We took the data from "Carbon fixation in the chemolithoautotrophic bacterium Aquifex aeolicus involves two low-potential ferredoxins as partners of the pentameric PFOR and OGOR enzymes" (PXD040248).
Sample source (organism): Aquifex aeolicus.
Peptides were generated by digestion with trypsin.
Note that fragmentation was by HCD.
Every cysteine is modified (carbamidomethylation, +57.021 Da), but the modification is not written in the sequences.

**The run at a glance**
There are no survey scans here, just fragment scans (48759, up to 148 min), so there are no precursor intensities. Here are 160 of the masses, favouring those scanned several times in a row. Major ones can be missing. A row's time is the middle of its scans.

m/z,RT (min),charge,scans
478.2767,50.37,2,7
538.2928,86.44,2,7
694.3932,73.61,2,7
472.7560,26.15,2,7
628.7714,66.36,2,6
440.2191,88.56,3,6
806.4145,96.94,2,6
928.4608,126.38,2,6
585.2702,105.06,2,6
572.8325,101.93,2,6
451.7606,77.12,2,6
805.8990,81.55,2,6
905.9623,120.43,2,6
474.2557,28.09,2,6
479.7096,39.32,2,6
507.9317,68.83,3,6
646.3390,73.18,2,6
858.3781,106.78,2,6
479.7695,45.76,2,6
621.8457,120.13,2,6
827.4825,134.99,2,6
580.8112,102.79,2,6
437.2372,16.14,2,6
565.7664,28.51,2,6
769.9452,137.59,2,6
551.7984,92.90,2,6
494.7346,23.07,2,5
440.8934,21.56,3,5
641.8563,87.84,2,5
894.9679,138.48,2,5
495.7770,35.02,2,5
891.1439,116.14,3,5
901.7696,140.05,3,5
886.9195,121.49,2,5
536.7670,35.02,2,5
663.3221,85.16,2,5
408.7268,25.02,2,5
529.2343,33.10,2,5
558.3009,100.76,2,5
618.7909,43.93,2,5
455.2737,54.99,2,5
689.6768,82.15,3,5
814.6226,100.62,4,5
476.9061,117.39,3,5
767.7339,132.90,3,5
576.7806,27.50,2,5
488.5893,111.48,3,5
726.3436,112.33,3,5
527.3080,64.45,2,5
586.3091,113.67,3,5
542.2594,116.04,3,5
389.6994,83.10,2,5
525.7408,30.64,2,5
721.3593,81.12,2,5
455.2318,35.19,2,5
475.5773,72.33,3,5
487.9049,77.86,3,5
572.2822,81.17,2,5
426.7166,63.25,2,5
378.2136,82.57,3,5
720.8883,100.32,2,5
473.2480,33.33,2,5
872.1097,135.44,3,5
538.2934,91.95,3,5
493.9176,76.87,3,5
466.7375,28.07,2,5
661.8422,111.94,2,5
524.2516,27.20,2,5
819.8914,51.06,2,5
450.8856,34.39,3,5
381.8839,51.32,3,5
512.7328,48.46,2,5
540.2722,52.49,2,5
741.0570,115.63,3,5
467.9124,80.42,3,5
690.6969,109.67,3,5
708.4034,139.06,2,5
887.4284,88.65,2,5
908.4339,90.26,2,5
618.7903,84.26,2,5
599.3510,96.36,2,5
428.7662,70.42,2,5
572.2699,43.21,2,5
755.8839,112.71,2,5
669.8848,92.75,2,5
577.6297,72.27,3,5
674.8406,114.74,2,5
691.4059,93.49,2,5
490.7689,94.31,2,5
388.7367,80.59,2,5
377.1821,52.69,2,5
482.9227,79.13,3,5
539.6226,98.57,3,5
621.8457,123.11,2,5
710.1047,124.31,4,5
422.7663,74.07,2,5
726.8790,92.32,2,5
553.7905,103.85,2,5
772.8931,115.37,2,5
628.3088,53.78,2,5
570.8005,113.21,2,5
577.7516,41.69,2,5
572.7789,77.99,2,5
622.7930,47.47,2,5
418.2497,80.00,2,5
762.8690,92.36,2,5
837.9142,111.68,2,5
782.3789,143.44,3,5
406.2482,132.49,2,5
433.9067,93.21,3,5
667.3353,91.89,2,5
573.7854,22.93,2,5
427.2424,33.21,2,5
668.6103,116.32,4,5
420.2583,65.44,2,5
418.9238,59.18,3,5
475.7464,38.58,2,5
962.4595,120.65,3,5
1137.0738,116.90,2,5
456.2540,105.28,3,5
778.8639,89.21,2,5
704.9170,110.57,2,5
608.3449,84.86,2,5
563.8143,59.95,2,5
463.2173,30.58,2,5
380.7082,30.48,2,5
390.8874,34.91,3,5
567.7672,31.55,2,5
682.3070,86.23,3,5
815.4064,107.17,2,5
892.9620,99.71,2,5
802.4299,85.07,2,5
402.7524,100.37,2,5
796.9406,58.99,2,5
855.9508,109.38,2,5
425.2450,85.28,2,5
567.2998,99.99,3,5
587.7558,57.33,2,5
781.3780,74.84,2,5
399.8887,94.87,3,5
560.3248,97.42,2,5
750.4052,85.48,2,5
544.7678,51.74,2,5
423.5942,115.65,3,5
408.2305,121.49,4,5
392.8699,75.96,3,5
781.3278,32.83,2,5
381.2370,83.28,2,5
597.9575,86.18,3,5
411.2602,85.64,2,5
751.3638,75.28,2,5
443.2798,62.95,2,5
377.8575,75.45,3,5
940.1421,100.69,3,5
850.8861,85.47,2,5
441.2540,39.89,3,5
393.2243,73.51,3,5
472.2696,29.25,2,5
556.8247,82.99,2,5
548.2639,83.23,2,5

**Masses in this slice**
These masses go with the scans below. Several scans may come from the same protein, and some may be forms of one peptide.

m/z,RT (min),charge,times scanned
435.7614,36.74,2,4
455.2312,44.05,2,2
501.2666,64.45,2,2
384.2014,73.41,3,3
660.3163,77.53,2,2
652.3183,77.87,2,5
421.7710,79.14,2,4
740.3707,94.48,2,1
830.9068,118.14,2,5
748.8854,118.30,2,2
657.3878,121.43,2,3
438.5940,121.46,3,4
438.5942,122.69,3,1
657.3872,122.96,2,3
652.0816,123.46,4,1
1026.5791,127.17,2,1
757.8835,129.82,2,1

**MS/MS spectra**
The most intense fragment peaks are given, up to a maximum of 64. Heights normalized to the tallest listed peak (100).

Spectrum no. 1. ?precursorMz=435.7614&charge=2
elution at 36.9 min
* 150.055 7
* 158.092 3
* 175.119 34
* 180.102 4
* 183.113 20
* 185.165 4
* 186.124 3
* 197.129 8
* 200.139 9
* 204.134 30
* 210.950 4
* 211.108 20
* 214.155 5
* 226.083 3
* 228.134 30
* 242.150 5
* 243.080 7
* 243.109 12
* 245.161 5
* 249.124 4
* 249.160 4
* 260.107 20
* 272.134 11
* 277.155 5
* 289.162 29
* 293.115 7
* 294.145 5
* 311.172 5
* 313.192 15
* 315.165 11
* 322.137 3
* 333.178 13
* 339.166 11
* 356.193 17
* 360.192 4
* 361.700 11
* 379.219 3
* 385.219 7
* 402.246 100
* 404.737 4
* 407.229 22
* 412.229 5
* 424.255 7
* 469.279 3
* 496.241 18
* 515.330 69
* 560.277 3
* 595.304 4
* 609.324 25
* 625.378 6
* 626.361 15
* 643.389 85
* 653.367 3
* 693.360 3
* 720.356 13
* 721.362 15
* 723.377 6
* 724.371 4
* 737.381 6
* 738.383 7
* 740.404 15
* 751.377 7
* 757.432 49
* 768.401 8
Assignment: LNQIINR, 99%
Peaks accounted for: y1+ at 175.12, y2+ at 289.16, y3+ at 402.25, y4+ at 515.33, y5+ at 643.39, y6+ at 757.43, y6++ at 379.22, b2+ at 228.13, b3+ at 356.19, b4+ at 469.28, y1-NH3+ at 158.09, y2-NH3+ at 272.13, y3-NH3+ at 385.22, y5-NH3+ at 626.36, y6-NH3+ at 740.40, b2-NH3+ at 211.11, b3-NH3+ at 339.17, a2+ at 200.14, internal-QI-CO at 214.16, internal-QI at 242.15, internal-NQ at 243.11
Apparently also in the isolation window: MQIYEGK/2 at m/z 434.72, with y2+ at 204.13, b2+ at 260.11, y3+ at 333.18, y4+ at 496.24, y5+ at 609.32, y6+ at 737.38

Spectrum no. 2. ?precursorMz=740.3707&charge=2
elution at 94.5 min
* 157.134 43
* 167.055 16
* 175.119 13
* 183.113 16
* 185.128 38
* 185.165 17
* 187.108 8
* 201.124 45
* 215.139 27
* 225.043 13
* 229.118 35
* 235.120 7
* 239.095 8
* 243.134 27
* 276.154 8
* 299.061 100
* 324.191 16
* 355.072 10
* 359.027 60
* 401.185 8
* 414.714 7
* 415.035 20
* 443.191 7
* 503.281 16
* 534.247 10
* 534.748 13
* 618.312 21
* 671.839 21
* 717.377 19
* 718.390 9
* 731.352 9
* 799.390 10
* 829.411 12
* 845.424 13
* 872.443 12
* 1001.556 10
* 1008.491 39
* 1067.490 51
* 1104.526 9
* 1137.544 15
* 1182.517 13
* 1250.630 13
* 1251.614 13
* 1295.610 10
Assignment: EVLEYQVDNLEK selected as M+1, 99%
Peaks accounted for: y2+ at 276.15, y4+ at 503.28, y5+ at 618.31, y6+ at 717.38, y7+ at 845.42, y8+ at 1008.49, y9+ at 1137.54, y10+ at 1250.63, b2+ at 229.12, y7-NH3++ at 414.71, b3-H2O+ at 324.19, a2+ at 201.12, parent-NH3++ at 731.35

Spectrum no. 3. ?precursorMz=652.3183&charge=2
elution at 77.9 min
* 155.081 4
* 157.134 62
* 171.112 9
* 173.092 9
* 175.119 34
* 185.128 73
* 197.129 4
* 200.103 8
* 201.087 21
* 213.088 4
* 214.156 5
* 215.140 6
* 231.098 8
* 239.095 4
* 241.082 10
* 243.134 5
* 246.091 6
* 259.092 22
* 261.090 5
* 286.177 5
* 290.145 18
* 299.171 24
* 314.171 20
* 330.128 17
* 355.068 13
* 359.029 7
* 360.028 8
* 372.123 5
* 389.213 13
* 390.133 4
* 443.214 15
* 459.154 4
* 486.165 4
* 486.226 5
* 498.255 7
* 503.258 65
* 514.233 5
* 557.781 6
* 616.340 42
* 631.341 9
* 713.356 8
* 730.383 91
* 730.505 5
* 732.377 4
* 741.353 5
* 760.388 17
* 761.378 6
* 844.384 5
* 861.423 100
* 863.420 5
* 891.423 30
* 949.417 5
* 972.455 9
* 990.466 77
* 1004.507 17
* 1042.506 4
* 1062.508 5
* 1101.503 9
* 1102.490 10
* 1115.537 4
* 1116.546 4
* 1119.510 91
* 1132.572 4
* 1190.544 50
Assignment: LAEEMNINVDR, 99%
Peaks accounted for: y1+ at 175.12, y2+ at 290.15, y3+ at 389.21, y4+ at 503.26, y5+ at 616.34, y6+ at 730.38, y7+ at 861.42, y8+ at 990.47, y9+ at 1119.51, y10+ at 1190.54, b2+ at 185.13, b3+ at 314.17, b4+ at 443.21, y4-NH3+ at 486.23, y6-NH3+ at 713.36, y8-H2O+ at 972.46, y9-H2O+ at 1101.50, y9-NH3+ at 1102.49, a2+ at 157.13, a3+ at 286.18, internal-AE-CO at 173.09, internal-AE at 201.09, internal-EE-CO at 231.10, internal-EE-H2O at 241.08, internal-MN at 246.09, internal-EE at 259.09, internal-EM at 261.09, internal-AEE at 330.13, internal-EEM-H2O at 372.12, internal-EEM at 390.13

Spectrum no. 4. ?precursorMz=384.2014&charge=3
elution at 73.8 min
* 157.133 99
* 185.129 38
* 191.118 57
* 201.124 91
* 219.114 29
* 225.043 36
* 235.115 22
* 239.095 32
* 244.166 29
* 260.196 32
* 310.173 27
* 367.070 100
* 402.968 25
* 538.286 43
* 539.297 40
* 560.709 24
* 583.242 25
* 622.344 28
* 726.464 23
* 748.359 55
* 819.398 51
Assignment: FALASEFHTK, 90%
Peaks accounted for: y6+ at 748.36, y7+ at 819.40, b2+ at 219.11, a2+ at 191.12

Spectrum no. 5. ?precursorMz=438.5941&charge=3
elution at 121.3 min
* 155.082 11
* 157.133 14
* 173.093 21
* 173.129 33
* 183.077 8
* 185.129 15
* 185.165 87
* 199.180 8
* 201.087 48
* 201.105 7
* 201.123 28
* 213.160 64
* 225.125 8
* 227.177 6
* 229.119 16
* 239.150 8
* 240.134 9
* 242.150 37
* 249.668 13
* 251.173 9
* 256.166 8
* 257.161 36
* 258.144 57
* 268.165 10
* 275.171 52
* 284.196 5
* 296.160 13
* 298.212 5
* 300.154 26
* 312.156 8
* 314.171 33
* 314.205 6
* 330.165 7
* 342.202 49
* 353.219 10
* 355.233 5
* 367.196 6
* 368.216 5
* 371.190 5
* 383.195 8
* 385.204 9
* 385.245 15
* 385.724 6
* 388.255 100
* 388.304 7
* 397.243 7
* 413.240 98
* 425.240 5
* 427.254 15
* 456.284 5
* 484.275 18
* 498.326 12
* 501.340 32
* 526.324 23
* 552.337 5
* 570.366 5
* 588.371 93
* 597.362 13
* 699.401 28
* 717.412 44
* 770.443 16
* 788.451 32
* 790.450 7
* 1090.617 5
Assignment: LVEAIAESIIQK, 99%
Peaks accounted for: y2+ at 275.17, y3+ at 388.26, y4+ at 501.34, y4++ at 251.17, y5+ at 588.37, y6+ at 717.41, y7+ at 788.45, b2+ at 213.16, b3+ at 342.20, b4+ at 413.24, b5+ at 526.32, b6+ at 597.36, y2-H2O+ at 257.16, y2-NH3+ at 258.14, y5-H2O+ at 570.37, y6-H2O+ at 699.40, y7-H2O+ at 770.44, y7-H2O++ at 385.72, a2+ at 185.17, a3+ at 314.21, a4+ at 385.25, a5+ at 498.33, internal-AI-CO at 157.13, internal-EA-CO at 173.09, internal-SI-CO at 173.13, internal-EA-H2O at 183.08, internal-AI at 185.13, internal-II-CO at 199.18, internal-EA at 201.09, internal-SI at 201.12, internal-II at 227.18, internal-VE at 229.12, internal-IQ at 242.15, internal-AIA at 256.17, internal-EAI-H2O at 296.16, internal-VEA at 300.15, internal-ESI-H2O at 312.16, internal-EAI at 314.17, internal-ESI at 330.17, internal-IIQ at 355.23

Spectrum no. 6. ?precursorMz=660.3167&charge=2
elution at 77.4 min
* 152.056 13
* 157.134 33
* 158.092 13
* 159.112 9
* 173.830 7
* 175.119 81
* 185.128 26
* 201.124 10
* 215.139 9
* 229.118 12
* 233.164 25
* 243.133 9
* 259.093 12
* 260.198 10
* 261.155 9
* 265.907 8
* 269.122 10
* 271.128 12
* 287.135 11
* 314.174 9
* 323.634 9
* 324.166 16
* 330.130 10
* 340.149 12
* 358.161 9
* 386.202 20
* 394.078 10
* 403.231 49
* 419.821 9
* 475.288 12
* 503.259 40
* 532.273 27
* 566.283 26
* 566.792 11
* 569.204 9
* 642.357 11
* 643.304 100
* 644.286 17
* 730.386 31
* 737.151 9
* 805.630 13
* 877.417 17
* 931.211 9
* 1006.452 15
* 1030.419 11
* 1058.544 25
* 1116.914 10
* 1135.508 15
Relative to scan 3, the neutral mass is about 16.00 Da heavier. Shared peaks include that scan's b2+, b3+, y1+, y4+ and y6+. Shifted by that mass: scan 3's y7+ to 877.42, y8+ to 1006.45, y9+ to 1135.51.
Assignment: LAEEM[+15.9949]NINVDR, 99%
Peaks accounted for: y1+ at 175.12, y4+ at 503.26, y6+ at 730.39, y7+ at 877.42, y8+ at 1006.45, y9+ at 1135.51, b2+ at 185.13, b3+ at 314.17, y1-NH3+ at 158.09, a2+ at 157.13, internal-AEE at 330.13

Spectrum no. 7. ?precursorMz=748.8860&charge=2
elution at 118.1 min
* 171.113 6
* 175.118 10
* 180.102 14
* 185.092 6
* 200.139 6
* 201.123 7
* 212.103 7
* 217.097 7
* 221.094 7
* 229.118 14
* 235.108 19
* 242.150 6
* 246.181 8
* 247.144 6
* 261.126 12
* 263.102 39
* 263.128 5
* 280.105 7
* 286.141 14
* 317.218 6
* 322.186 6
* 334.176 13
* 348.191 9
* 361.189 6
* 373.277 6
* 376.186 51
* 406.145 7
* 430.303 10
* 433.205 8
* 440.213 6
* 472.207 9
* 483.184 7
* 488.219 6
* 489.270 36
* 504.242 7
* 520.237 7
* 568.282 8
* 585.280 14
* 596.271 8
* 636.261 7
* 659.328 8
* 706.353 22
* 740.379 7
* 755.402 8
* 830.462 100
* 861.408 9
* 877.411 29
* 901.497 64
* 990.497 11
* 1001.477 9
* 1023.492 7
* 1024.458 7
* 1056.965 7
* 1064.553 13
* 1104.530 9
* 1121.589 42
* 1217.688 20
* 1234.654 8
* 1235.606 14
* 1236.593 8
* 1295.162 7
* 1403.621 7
Assignment: FDLGYAPSSEALVK, 99%
Peaks accounted for: y2+ at 246.18, y4+ at 430.30, y8+ at 830.46, y9+ at 901.50, y10+ at 1064.55, y11+ at 1121.59, y12+ at 1234.65, b2+ at 263.10, b3+ at 376.19, b4+ at 433.21, b5+ at 596.27, a2+ at 235.11, a3+ at 348.19, parent-NH3++ at 740.38, internal-LG at 171.11, internal-PS at 185.09, internal-DL-CO at 201.12, internal-GY at 221.09, internal-DL at 229.12, internal-DLG at 286.14, internal-LGY at 334.18, internal-PSSEA at 472.21

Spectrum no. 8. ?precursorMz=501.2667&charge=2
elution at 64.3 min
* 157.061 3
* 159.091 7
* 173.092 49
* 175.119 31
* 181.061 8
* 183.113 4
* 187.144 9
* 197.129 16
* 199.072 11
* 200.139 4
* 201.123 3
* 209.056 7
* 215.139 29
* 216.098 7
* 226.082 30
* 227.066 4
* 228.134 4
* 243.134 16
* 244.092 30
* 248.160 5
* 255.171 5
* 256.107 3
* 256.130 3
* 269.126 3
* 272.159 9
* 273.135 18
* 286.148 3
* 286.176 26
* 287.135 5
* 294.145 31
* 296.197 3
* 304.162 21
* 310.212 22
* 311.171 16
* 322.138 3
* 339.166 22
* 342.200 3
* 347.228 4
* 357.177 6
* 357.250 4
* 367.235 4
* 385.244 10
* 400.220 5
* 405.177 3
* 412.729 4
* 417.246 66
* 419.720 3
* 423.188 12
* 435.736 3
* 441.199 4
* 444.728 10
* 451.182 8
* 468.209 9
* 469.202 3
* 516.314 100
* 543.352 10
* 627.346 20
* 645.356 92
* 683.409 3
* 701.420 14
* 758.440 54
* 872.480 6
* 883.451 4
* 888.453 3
Assignment: ENLEVLER, 99%
Peaks accounted for: y1+ at 175.12, y2+ at 304.16, y3+ at 417.25, y4+ at 516.31, y5+ at 645.36, y6+ at 758.44, y7+ at 872.48, b2+ at 244.09, b3+ at 357.18, y2-H2O+ at 286.15, y2-NH3+ at 287.14, y3-NH3+ at 400.22, y5-H2O+ at 627.35, b2-H2O+ at 226.08, b2-NH3+ at 227.07, b3-H2O+ at 339.17, b4-H2O+ at 468.21, a2+ at 216.10, internal-NL-CO at 200.14, internal-LE-CO at 215.14, internal-NL at 228.13, internal-LE at 243.13, internal-LEV at 342.20

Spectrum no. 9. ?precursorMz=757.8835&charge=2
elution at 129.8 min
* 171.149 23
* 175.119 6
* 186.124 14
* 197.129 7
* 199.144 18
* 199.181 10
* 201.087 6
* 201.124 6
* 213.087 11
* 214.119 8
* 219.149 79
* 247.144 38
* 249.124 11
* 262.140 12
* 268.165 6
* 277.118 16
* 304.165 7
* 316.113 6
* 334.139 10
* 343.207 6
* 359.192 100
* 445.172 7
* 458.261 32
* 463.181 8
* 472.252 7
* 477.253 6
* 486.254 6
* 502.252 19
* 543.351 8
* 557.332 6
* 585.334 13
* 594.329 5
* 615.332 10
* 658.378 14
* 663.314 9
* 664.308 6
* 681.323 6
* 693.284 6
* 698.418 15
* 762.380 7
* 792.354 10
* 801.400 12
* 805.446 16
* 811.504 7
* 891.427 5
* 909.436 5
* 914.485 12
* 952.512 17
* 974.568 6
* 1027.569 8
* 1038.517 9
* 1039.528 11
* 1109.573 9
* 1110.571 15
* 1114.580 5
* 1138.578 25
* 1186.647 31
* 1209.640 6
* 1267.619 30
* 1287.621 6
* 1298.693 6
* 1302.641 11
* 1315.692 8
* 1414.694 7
Assignment: unknown

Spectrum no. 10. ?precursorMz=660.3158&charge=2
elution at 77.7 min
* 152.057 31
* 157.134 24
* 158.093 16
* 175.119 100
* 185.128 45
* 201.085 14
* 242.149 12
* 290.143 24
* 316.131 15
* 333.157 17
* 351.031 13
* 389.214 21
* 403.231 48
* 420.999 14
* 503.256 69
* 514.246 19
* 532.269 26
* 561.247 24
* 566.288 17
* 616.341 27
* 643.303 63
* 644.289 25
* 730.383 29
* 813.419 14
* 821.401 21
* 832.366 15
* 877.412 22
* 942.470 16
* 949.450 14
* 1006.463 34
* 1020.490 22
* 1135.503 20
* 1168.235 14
Same precursor as scan 6 and at about the same time. The peaks in common include that scan's b2+, y1+, y4+, y6+, y7+, y8+ and y9+.
Assignment: LAEEM[+15.9949]NINVDR, 99%
Peaks accounted for: y1+ at 175.12, y2+ at 290.14, y3+ at 389.21, y4+ at 503.26, y5+ at 616.34, y6+ at 730.38, y7+ at 877.41, y8+ at 1006.46, y9+ at 1135.50, b2+ at 185.13, y1-NH3+ at 158.09, y7-CH4SO+ at 813.42, a2+ at 157.13, internal-AE at 201.09

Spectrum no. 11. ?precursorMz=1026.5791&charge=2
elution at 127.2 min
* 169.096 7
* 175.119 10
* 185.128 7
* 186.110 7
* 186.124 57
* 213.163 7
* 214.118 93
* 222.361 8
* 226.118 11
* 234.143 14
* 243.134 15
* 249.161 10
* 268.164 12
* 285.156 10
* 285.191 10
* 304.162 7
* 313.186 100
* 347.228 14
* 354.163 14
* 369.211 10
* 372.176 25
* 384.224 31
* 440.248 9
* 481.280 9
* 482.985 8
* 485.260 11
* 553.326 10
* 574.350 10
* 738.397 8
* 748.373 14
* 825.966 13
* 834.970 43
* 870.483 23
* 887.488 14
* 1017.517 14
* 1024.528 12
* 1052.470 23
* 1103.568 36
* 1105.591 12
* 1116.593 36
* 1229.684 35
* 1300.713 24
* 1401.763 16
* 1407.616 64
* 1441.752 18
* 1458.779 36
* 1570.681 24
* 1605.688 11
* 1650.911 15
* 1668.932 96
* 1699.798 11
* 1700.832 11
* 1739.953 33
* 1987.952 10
Assignment: NVVAPLGTALTQNQANLLSK, 99%
Peaks accounted for: y2+ at 234.14, y3+ at 347.23, y5+ at 574.35, y8+ at 887.49, y10+ at 1116.59, y11+ at 1229.68, y12+ at 1300.71, y13+ at 1401.76, y14+ at 1458.78, y16+ at 1668.93, y16++ at 834.97, y17+ at 1739.95, y17++ at 870.48, b2+ at 214.12, b3+ at 313.19, b4+ at 384.22, b5+ at 481.28, y14-NH3+ at 1441.75, y16-H2O+ at 1650.91, y16-H2O++ at 825.97, a2+ at 186.12, a3+ at 285.19, internal-AP at 169.10, internal-AL at 185.13, internal-VAP at 268.16, internal-PLGT at 369.21, internal-PLGTA at 440.25

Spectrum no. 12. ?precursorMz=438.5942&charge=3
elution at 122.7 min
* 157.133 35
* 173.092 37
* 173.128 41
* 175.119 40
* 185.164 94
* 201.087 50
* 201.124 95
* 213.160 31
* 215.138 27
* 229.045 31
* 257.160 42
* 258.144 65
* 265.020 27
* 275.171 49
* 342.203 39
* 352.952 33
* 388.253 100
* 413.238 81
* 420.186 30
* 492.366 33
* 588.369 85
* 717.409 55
The same precursor as scan 5. The peaks in common include that scan's b2+, b3+, b4+, y2+, y3+, y5+ and y6+.
Assignment: LVEAIAESIIQK, 99%
Peaks accounted for: y2+ at 275.17, y3+ at 388.25, y5+ at 588.37, y6+ at 717.41, b2+ at 213.16, b3+ at 342.20, b4+ at 413.24, y2-H2O+ at 257.16, y2-NH3+ at 258.14, a2+ at 185.16, internal-EA-CO at 173.09, internal-SI-CO at 173.13, internal-EA at 201.09, internal-SI at 201.12

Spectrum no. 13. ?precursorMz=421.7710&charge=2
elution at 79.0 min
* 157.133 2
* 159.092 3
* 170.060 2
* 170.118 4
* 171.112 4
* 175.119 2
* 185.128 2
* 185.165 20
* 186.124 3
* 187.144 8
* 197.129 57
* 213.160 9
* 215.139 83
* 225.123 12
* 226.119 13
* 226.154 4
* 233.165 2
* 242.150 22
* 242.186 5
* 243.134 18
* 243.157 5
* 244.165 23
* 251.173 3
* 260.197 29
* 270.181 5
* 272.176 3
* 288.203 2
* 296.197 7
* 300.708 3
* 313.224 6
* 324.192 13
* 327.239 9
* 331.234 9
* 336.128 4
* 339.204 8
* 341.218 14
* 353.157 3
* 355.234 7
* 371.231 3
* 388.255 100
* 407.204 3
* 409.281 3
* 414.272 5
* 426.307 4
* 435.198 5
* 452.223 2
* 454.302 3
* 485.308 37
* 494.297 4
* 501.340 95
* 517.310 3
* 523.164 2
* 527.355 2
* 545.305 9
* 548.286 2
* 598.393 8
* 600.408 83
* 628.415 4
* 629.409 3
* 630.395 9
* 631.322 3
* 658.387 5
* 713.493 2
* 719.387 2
Assignment: EIVLGALK, 99%
Peaks accounted for: y2+ at 260.20, y3+ at 331.23, y4+ at 388.26, y5+ at 501.34, y5++ at 251.17, y6+ at 600.41, y6++ at 300.71, y7+ at 713.49, b2+ at 243.13, y2-H2O+ at 242.19, y3-H2O+ at 313.22, y4-NH3+ at 371.23, b2-H2O+ at 225.12, b3-H2O+ at 324.19, b5-H2O+ at 494.30, a2+ at 215.14, internal-AL-CO at 157.13, internal-LG at 171.11, internal-AL at 185.13, internal-IV-CO at 185.17, internal-IV at 213.16, internal-LGA at 242.15, internal-VLG at 270.18, internal-VLGA at 341.22, internal-LGAL at 355.23
Apparently also in the isolation window: QSHVLTAIGIPK/3 at m/z 421.92, with y2+ at 244.17, b3+ at 353.16, y4+ at 414.27, b4+ at 452.22, y5+ at 527.36, y6+ at 598.39

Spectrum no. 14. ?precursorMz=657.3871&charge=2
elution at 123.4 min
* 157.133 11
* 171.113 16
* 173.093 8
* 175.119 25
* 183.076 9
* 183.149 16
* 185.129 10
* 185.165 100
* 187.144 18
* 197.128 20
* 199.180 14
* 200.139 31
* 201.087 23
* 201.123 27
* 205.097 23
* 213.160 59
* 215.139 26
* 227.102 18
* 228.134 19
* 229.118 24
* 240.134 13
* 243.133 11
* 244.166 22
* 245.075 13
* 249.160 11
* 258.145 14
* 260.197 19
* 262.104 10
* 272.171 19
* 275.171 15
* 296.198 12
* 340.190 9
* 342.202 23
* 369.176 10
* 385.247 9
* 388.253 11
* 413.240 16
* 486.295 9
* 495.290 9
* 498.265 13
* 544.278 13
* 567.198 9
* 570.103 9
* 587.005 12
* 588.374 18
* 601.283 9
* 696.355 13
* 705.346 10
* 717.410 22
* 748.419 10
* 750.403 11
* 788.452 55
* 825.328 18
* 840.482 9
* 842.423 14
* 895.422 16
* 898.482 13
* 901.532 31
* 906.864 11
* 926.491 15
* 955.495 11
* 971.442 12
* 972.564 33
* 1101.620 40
Same neutral mass as scan 5, in a different charge state, but 2 min later. The peaks in common include that scan's b2+, b3+, b4+, y2+, y3+, y5+, y6+ and y7+.
Assignment: LVEAIAESIIQK, 99%
Peaks accounted for: y2+ at 275.17, y3+ at 388.25, y5+ at 588.37, y6+ at 717.41, y7+ at 788.45, y8+ at 901.53, y9+ at 972.56, y10+ at 1101.62, b2+ at 213.16, b3+ at 342.20, b4+ at 413.24, y2-NH3+ at 258.15, a2+ at 185.17, a4+ at 385.25

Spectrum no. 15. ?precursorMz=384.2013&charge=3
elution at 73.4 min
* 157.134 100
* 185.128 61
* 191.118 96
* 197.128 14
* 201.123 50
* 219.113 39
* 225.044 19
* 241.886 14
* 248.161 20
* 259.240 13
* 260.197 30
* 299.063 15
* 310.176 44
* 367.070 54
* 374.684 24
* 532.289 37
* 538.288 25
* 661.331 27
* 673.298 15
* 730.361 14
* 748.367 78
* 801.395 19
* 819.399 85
Same precursor as scan 4 and at about the same time. Recurring here: scan 4's b2+, y6+ and y7+.
Assignment: FALASEFHTK, 99%
Peaks accounted for: y2+ at 248.16, y4+ at 532.29, y5+ at 661.33, y6+ at 748.37, y6++ at 374.68, y7+ at 819.40, b2+ at 219.11, y7-H2O+ at 801.40, a2+ at 191.12, internal-AL-CO at 157.13, internal-AL at 185.13

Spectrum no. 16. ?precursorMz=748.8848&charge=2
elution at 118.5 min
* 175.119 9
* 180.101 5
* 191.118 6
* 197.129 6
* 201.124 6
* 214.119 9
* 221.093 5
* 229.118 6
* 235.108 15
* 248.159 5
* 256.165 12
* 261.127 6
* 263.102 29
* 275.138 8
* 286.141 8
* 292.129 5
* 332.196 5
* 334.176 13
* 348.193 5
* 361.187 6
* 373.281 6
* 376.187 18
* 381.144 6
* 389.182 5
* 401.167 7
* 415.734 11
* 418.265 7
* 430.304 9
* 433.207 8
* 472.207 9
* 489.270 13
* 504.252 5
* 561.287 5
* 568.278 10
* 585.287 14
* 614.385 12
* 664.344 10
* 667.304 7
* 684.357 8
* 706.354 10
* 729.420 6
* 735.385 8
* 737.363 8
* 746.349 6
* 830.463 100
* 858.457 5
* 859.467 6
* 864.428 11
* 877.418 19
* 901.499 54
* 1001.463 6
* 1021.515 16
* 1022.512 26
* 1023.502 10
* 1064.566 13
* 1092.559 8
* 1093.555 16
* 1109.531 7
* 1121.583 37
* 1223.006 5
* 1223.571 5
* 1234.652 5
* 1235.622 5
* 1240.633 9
Same precursor as scan 7 and at about the same time. Recurring here: that scan's b3+, b4+, y4+, y8+, y9+, y10+, y11+ and y12+.
Assignment: FDLGYAPSSEALVK, 90%
Peaks accounted for: y4+ at 430.30, y8+ at 830.46, y8++ at 415.73, y9+ at 901.50, y10+ at 1064.57, y11+ at 1121.58, y11++ at 561.29, y12+ at 1234.65, b2+ at 263.10, b3+ at 376.19, b4+ at 433.21, b6+ at 667.30, b7-H2O+ at 746.35, a2+ at 235.11, a3+ at 348.19, internal-DL-CO at 201.12, internal-GY at 221.09, internal-DL at 229.12, internal-DLG at 286.14, internal-GYA at 292.13, internal-LGY at 334.18, internal-GYAP at 389.18, internal-PSSE at 401.17, internal-PSSEA at 472.21, internal-PSSEAL at 585.29

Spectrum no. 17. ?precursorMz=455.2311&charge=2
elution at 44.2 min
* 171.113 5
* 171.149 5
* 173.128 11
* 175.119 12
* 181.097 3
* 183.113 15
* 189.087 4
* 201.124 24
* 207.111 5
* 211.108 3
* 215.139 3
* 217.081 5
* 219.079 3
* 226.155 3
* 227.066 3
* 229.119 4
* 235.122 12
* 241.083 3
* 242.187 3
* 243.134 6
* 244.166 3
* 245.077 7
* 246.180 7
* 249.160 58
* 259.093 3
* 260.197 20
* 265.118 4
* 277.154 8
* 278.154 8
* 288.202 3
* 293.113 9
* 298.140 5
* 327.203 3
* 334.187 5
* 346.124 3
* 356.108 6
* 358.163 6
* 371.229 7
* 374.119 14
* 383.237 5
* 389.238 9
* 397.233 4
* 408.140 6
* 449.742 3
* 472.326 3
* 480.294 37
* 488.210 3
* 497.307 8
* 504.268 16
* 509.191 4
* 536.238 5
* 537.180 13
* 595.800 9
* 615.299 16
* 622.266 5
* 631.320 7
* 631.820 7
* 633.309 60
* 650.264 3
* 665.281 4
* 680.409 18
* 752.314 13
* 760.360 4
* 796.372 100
Assignment: IYEDELK, 99%
Peaks accounted for: y2+ at 260.20, y3+ at 389.24, y4+ at 504.27, y5+ at 633.31, y6+ at 796.37, b2+ at 277.15, b5+ at 650.26, y2-H2O+ at 242.19, y3-H2O+ at 371.23, y5-H2O+ at 615.30, a2+ at 249.16, internal-EL-CO at 215.14, internal-ED-CO at 217.08, internal-ED-H2O at 227.07, internal-EL at 243.13, internal-ED at 245.08, internal-YE-CO at 265.12, internal-YE at 293.11, internal-EDE-H2O at 356.11, internal-DEL at 358.16, internal-EDE at 374.12, internal-YED at 408.14, internal-YEDE at 537.18

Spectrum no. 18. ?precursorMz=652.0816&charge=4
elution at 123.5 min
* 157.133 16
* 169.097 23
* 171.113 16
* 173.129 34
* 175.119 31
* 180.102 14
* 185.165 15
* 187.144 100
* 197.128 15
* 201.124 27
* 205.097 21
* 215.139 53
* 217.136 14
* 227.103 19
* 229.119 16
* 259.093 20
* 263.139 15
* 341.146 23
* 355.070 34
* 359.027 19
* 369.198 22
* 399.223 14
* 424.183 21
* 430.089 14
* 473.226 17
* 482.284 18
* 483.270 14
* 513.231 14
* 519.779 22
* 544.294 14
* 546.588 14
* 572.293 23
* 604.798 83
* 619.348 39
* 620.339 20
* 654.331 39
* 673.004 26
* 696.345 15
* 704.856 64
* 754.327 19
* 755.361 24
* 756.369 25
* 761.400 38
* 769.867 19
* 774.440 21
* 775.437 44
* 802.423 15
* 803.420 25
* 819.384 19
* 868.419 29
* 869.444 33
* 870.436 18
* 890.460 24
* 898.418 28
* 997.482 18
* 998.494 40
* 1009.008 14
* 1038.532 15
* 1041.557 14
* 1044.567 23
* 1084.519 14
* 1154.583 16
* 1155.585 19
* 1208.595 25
Assignment: TLEEVPENTAITVGNFDGVHLGHR, 99%
Peaks accounted for: y1+ at 175.12, y3+ at 369.20, y4+ at 482.28, y5+ at 619.35, y7+ at 775.44, y8+ at 890.46, y11+ at 1208.60, y11++ at 604.80, y12++ at 654.33, y13++ at 704.86, y14++ at 761.40, b2+ at 215.14, b4+ at 473.23, b5+ at 572.29, b10+ at 1084.52, y13-NH3++ at 696.35, y19-NH3++ at 1009.01, b2-H2O+ at 197.13, a2+ at 187.14, internal-LG at 171.11, internal-TV-CO at 173.13, internal-TV at 201.12, internal-PE at 227.10, internal-EV at 229.12, internal-EE at 259.09, internal-PEN at 341.15, internal-PENTA at 513.23

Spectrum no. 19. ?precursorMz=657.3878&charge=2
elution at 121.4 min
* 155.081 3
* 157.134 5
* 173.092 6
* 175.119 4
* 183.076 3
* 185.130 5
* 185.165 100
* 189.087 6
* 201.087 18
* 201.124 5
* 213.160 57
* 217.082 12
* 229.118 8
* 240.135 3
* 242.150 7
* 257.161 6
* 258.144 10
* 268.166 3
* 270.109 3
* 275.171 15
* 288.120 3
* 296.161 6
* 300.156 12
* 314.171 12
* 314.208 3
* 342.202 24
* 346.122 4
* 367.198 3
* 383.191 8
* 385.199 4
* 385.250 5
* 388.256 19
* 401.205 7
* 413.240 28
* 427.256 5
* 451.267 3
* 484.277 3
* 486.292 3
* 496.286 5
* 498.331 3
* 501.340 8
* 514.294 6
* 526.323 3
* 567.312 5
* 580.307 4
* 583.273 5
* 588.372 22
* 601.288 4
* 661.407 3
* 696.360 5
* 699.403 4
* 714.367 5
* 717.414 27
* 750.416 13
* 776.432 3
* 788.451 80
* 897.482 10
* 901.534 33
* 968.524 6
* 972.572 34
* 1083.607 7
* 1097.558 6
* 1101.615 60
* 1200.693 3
The same neutral mass as scan 12, in a different charge state. Recurring here: scan 12's b2+, b3+, b4+, y2+, y3+, y5+ and y6+.
Assignment: LVEAIAESIIQK, 99%
Peaks accounted for: y2+ at 275.17, y3+ at 388.26, y4+ at 501.34, y5+ at 588.37, y6+ at 717.41, y7+ at 788.45, y8+ at 901.53, y8++ at 451.27, y9+ at 972.57, y10+ at 1101.62, y11+ at 1200.69, b2+ at 213.16, b3+ at 342.20, b4+ at 413.24, b5+ at 526.32, y2-H2O+ at 257.16, y2-NH3+ at 258.14, y6-H2O+ at 699.40, y10-H2O+ at 1083.61, a2+ at 185.17, a3+ at 314.21, a5+ at 498.33, internal-AI-CO at 157.13, internal-EA-CO at 173.09, internal-EA-H2O at 183.08, internal-AI at 185.13, internal-EA at 201.09, internal-SI at 201.12, internal-VE at 229.12, internal-IQ at 242.15, internal-AES-H2O at 270.11, internal-AES at 288.12, internal-EAI-H2O at 296.16, internal-VEA at 300.16, internal-EAI at 314.17, internal-IAES at 401.21
Apparently also in the isolation window: SEEAFGLEYLR/2 at m/z 657.32, with y1+ at 175.12, b2+ at 217.08, b3+ at 346.12, y4+ at 580.31, y6+ at 750.42, y7+ at 897.48, y8+ at 968.52, y9+ at 1097.56

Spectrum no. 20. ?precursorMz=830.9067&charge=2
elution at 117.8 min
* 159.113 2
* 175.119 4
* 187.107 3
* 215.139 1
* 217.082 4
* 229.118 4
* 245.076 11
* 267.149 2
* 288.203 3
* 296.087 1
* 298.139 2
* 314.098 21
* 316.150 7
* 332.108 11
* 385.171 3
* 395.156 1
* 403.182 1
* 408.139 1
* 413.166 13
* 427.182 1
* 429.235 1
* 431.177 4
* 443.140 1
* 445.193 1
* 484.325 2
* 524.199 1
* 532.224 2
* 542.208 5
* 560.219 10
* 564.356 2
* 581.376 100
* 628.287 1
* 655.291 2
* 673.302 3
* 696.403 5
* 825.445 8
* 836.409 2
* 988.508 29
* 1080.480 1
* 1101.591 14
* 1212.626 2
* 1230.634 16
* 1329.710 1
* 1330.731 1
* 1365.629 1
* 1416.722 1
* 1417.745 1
Assignment: DESVEIYEDPPVIR, 99%
Peaks accounted for: y1+ at 175.12, y2+ at 288.20, y4+ at 484.33, y5+ at 581.38, y6+ at 696.40, y7+ at 825.45, y8+ at 988.51, y9+ at 1101.59, y10+ at 1230.63, y11+ at 1329.71, b2+ at 245.08, b3+ at 332.11, b4+ at 431.18, b5+ at 560.22, b6+ at 673.30, y10-H2O+ at 1212.63, b3-H2O+ at 314.10, b4-H2O+ at 413.17, b5-H2O+ at 542.21, b6-H2O+ at 655.29, a2+ at 217.08, a4+ at 403.18, a5+ at 532.22, internal-SV-CO at 159.11, internal-SV at 187.11, internal-VE at 229.12, internal-ESV-H2O at 298.14, internal-ESV at 316.15, internal-YED at 408.14, internal-SVEI at 429.24, internal-ESVE at 445.19

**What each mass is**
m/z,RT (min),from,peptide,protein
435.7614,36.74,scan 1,LNQIINR,DUF507 family protein (O67633)
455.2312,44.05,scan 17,IYEDELK,DUF507 family protein (O67633)
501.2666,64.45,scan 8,ENLEVLER,DUF507 family protein (O67633)
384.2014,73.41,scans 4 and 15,FALASEFHTK,dnaG
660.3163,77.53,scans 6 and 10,LAEEM[+15.9949]NINVDR,DUF507 family protein (O67633)
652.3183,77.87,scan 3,LAEEMNINVDR,DUF507 family protein (O67633)
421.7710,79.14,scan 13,EIVLGALK,DUF507 family protein (O67633)
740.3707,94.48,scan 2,EVLEYQVDNLEK selected as M+1,dnaG
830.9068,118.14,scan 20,DESVEIYEDPPVIR,DUF507 family protein (O67633)
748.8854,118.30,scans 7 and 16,FDLGYAPSSEALVK,dnaG
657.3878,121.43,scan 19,LVEAIAESIIQK,DUF507 family protein (O67633)
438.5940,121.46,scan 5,LVEAIAESIIQK,DUF507 family protein (O67633)
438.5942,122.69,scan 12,LVEAIAESIIQK,DUF507 family protein (O67633)
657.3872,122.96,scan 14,LVEAIAESIIQK,DUF507 family protein (O67633)
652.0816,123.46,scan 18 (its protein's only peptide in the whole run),TLEEVPENTAITVGNFDGVHLGHR,ribF (rests on one peptide)
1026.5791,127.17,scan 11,NVVAPLGTALTQNQANLLSK,dnaG
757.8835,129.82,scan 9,unknown,-

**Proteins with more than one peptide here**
- Scans 1, 3, 5, 6, 8, 10, 12, 13, 14, 17, 19 and 20: 7 peptides of DUF507 family protein (aq_1752, O67633). These scans cover residues 7-18, 62-69, 85-95, 99-105, 113-126, 131-138 and 172-178 of its 183 residues.
- Scans 2, 4, 7, 11, 15 and 16: 4 peptides of DNA primase (dnaG, O67465). These scans cover residues 141-154, 264-283, 382-391 and 461-472 of its 498 residues.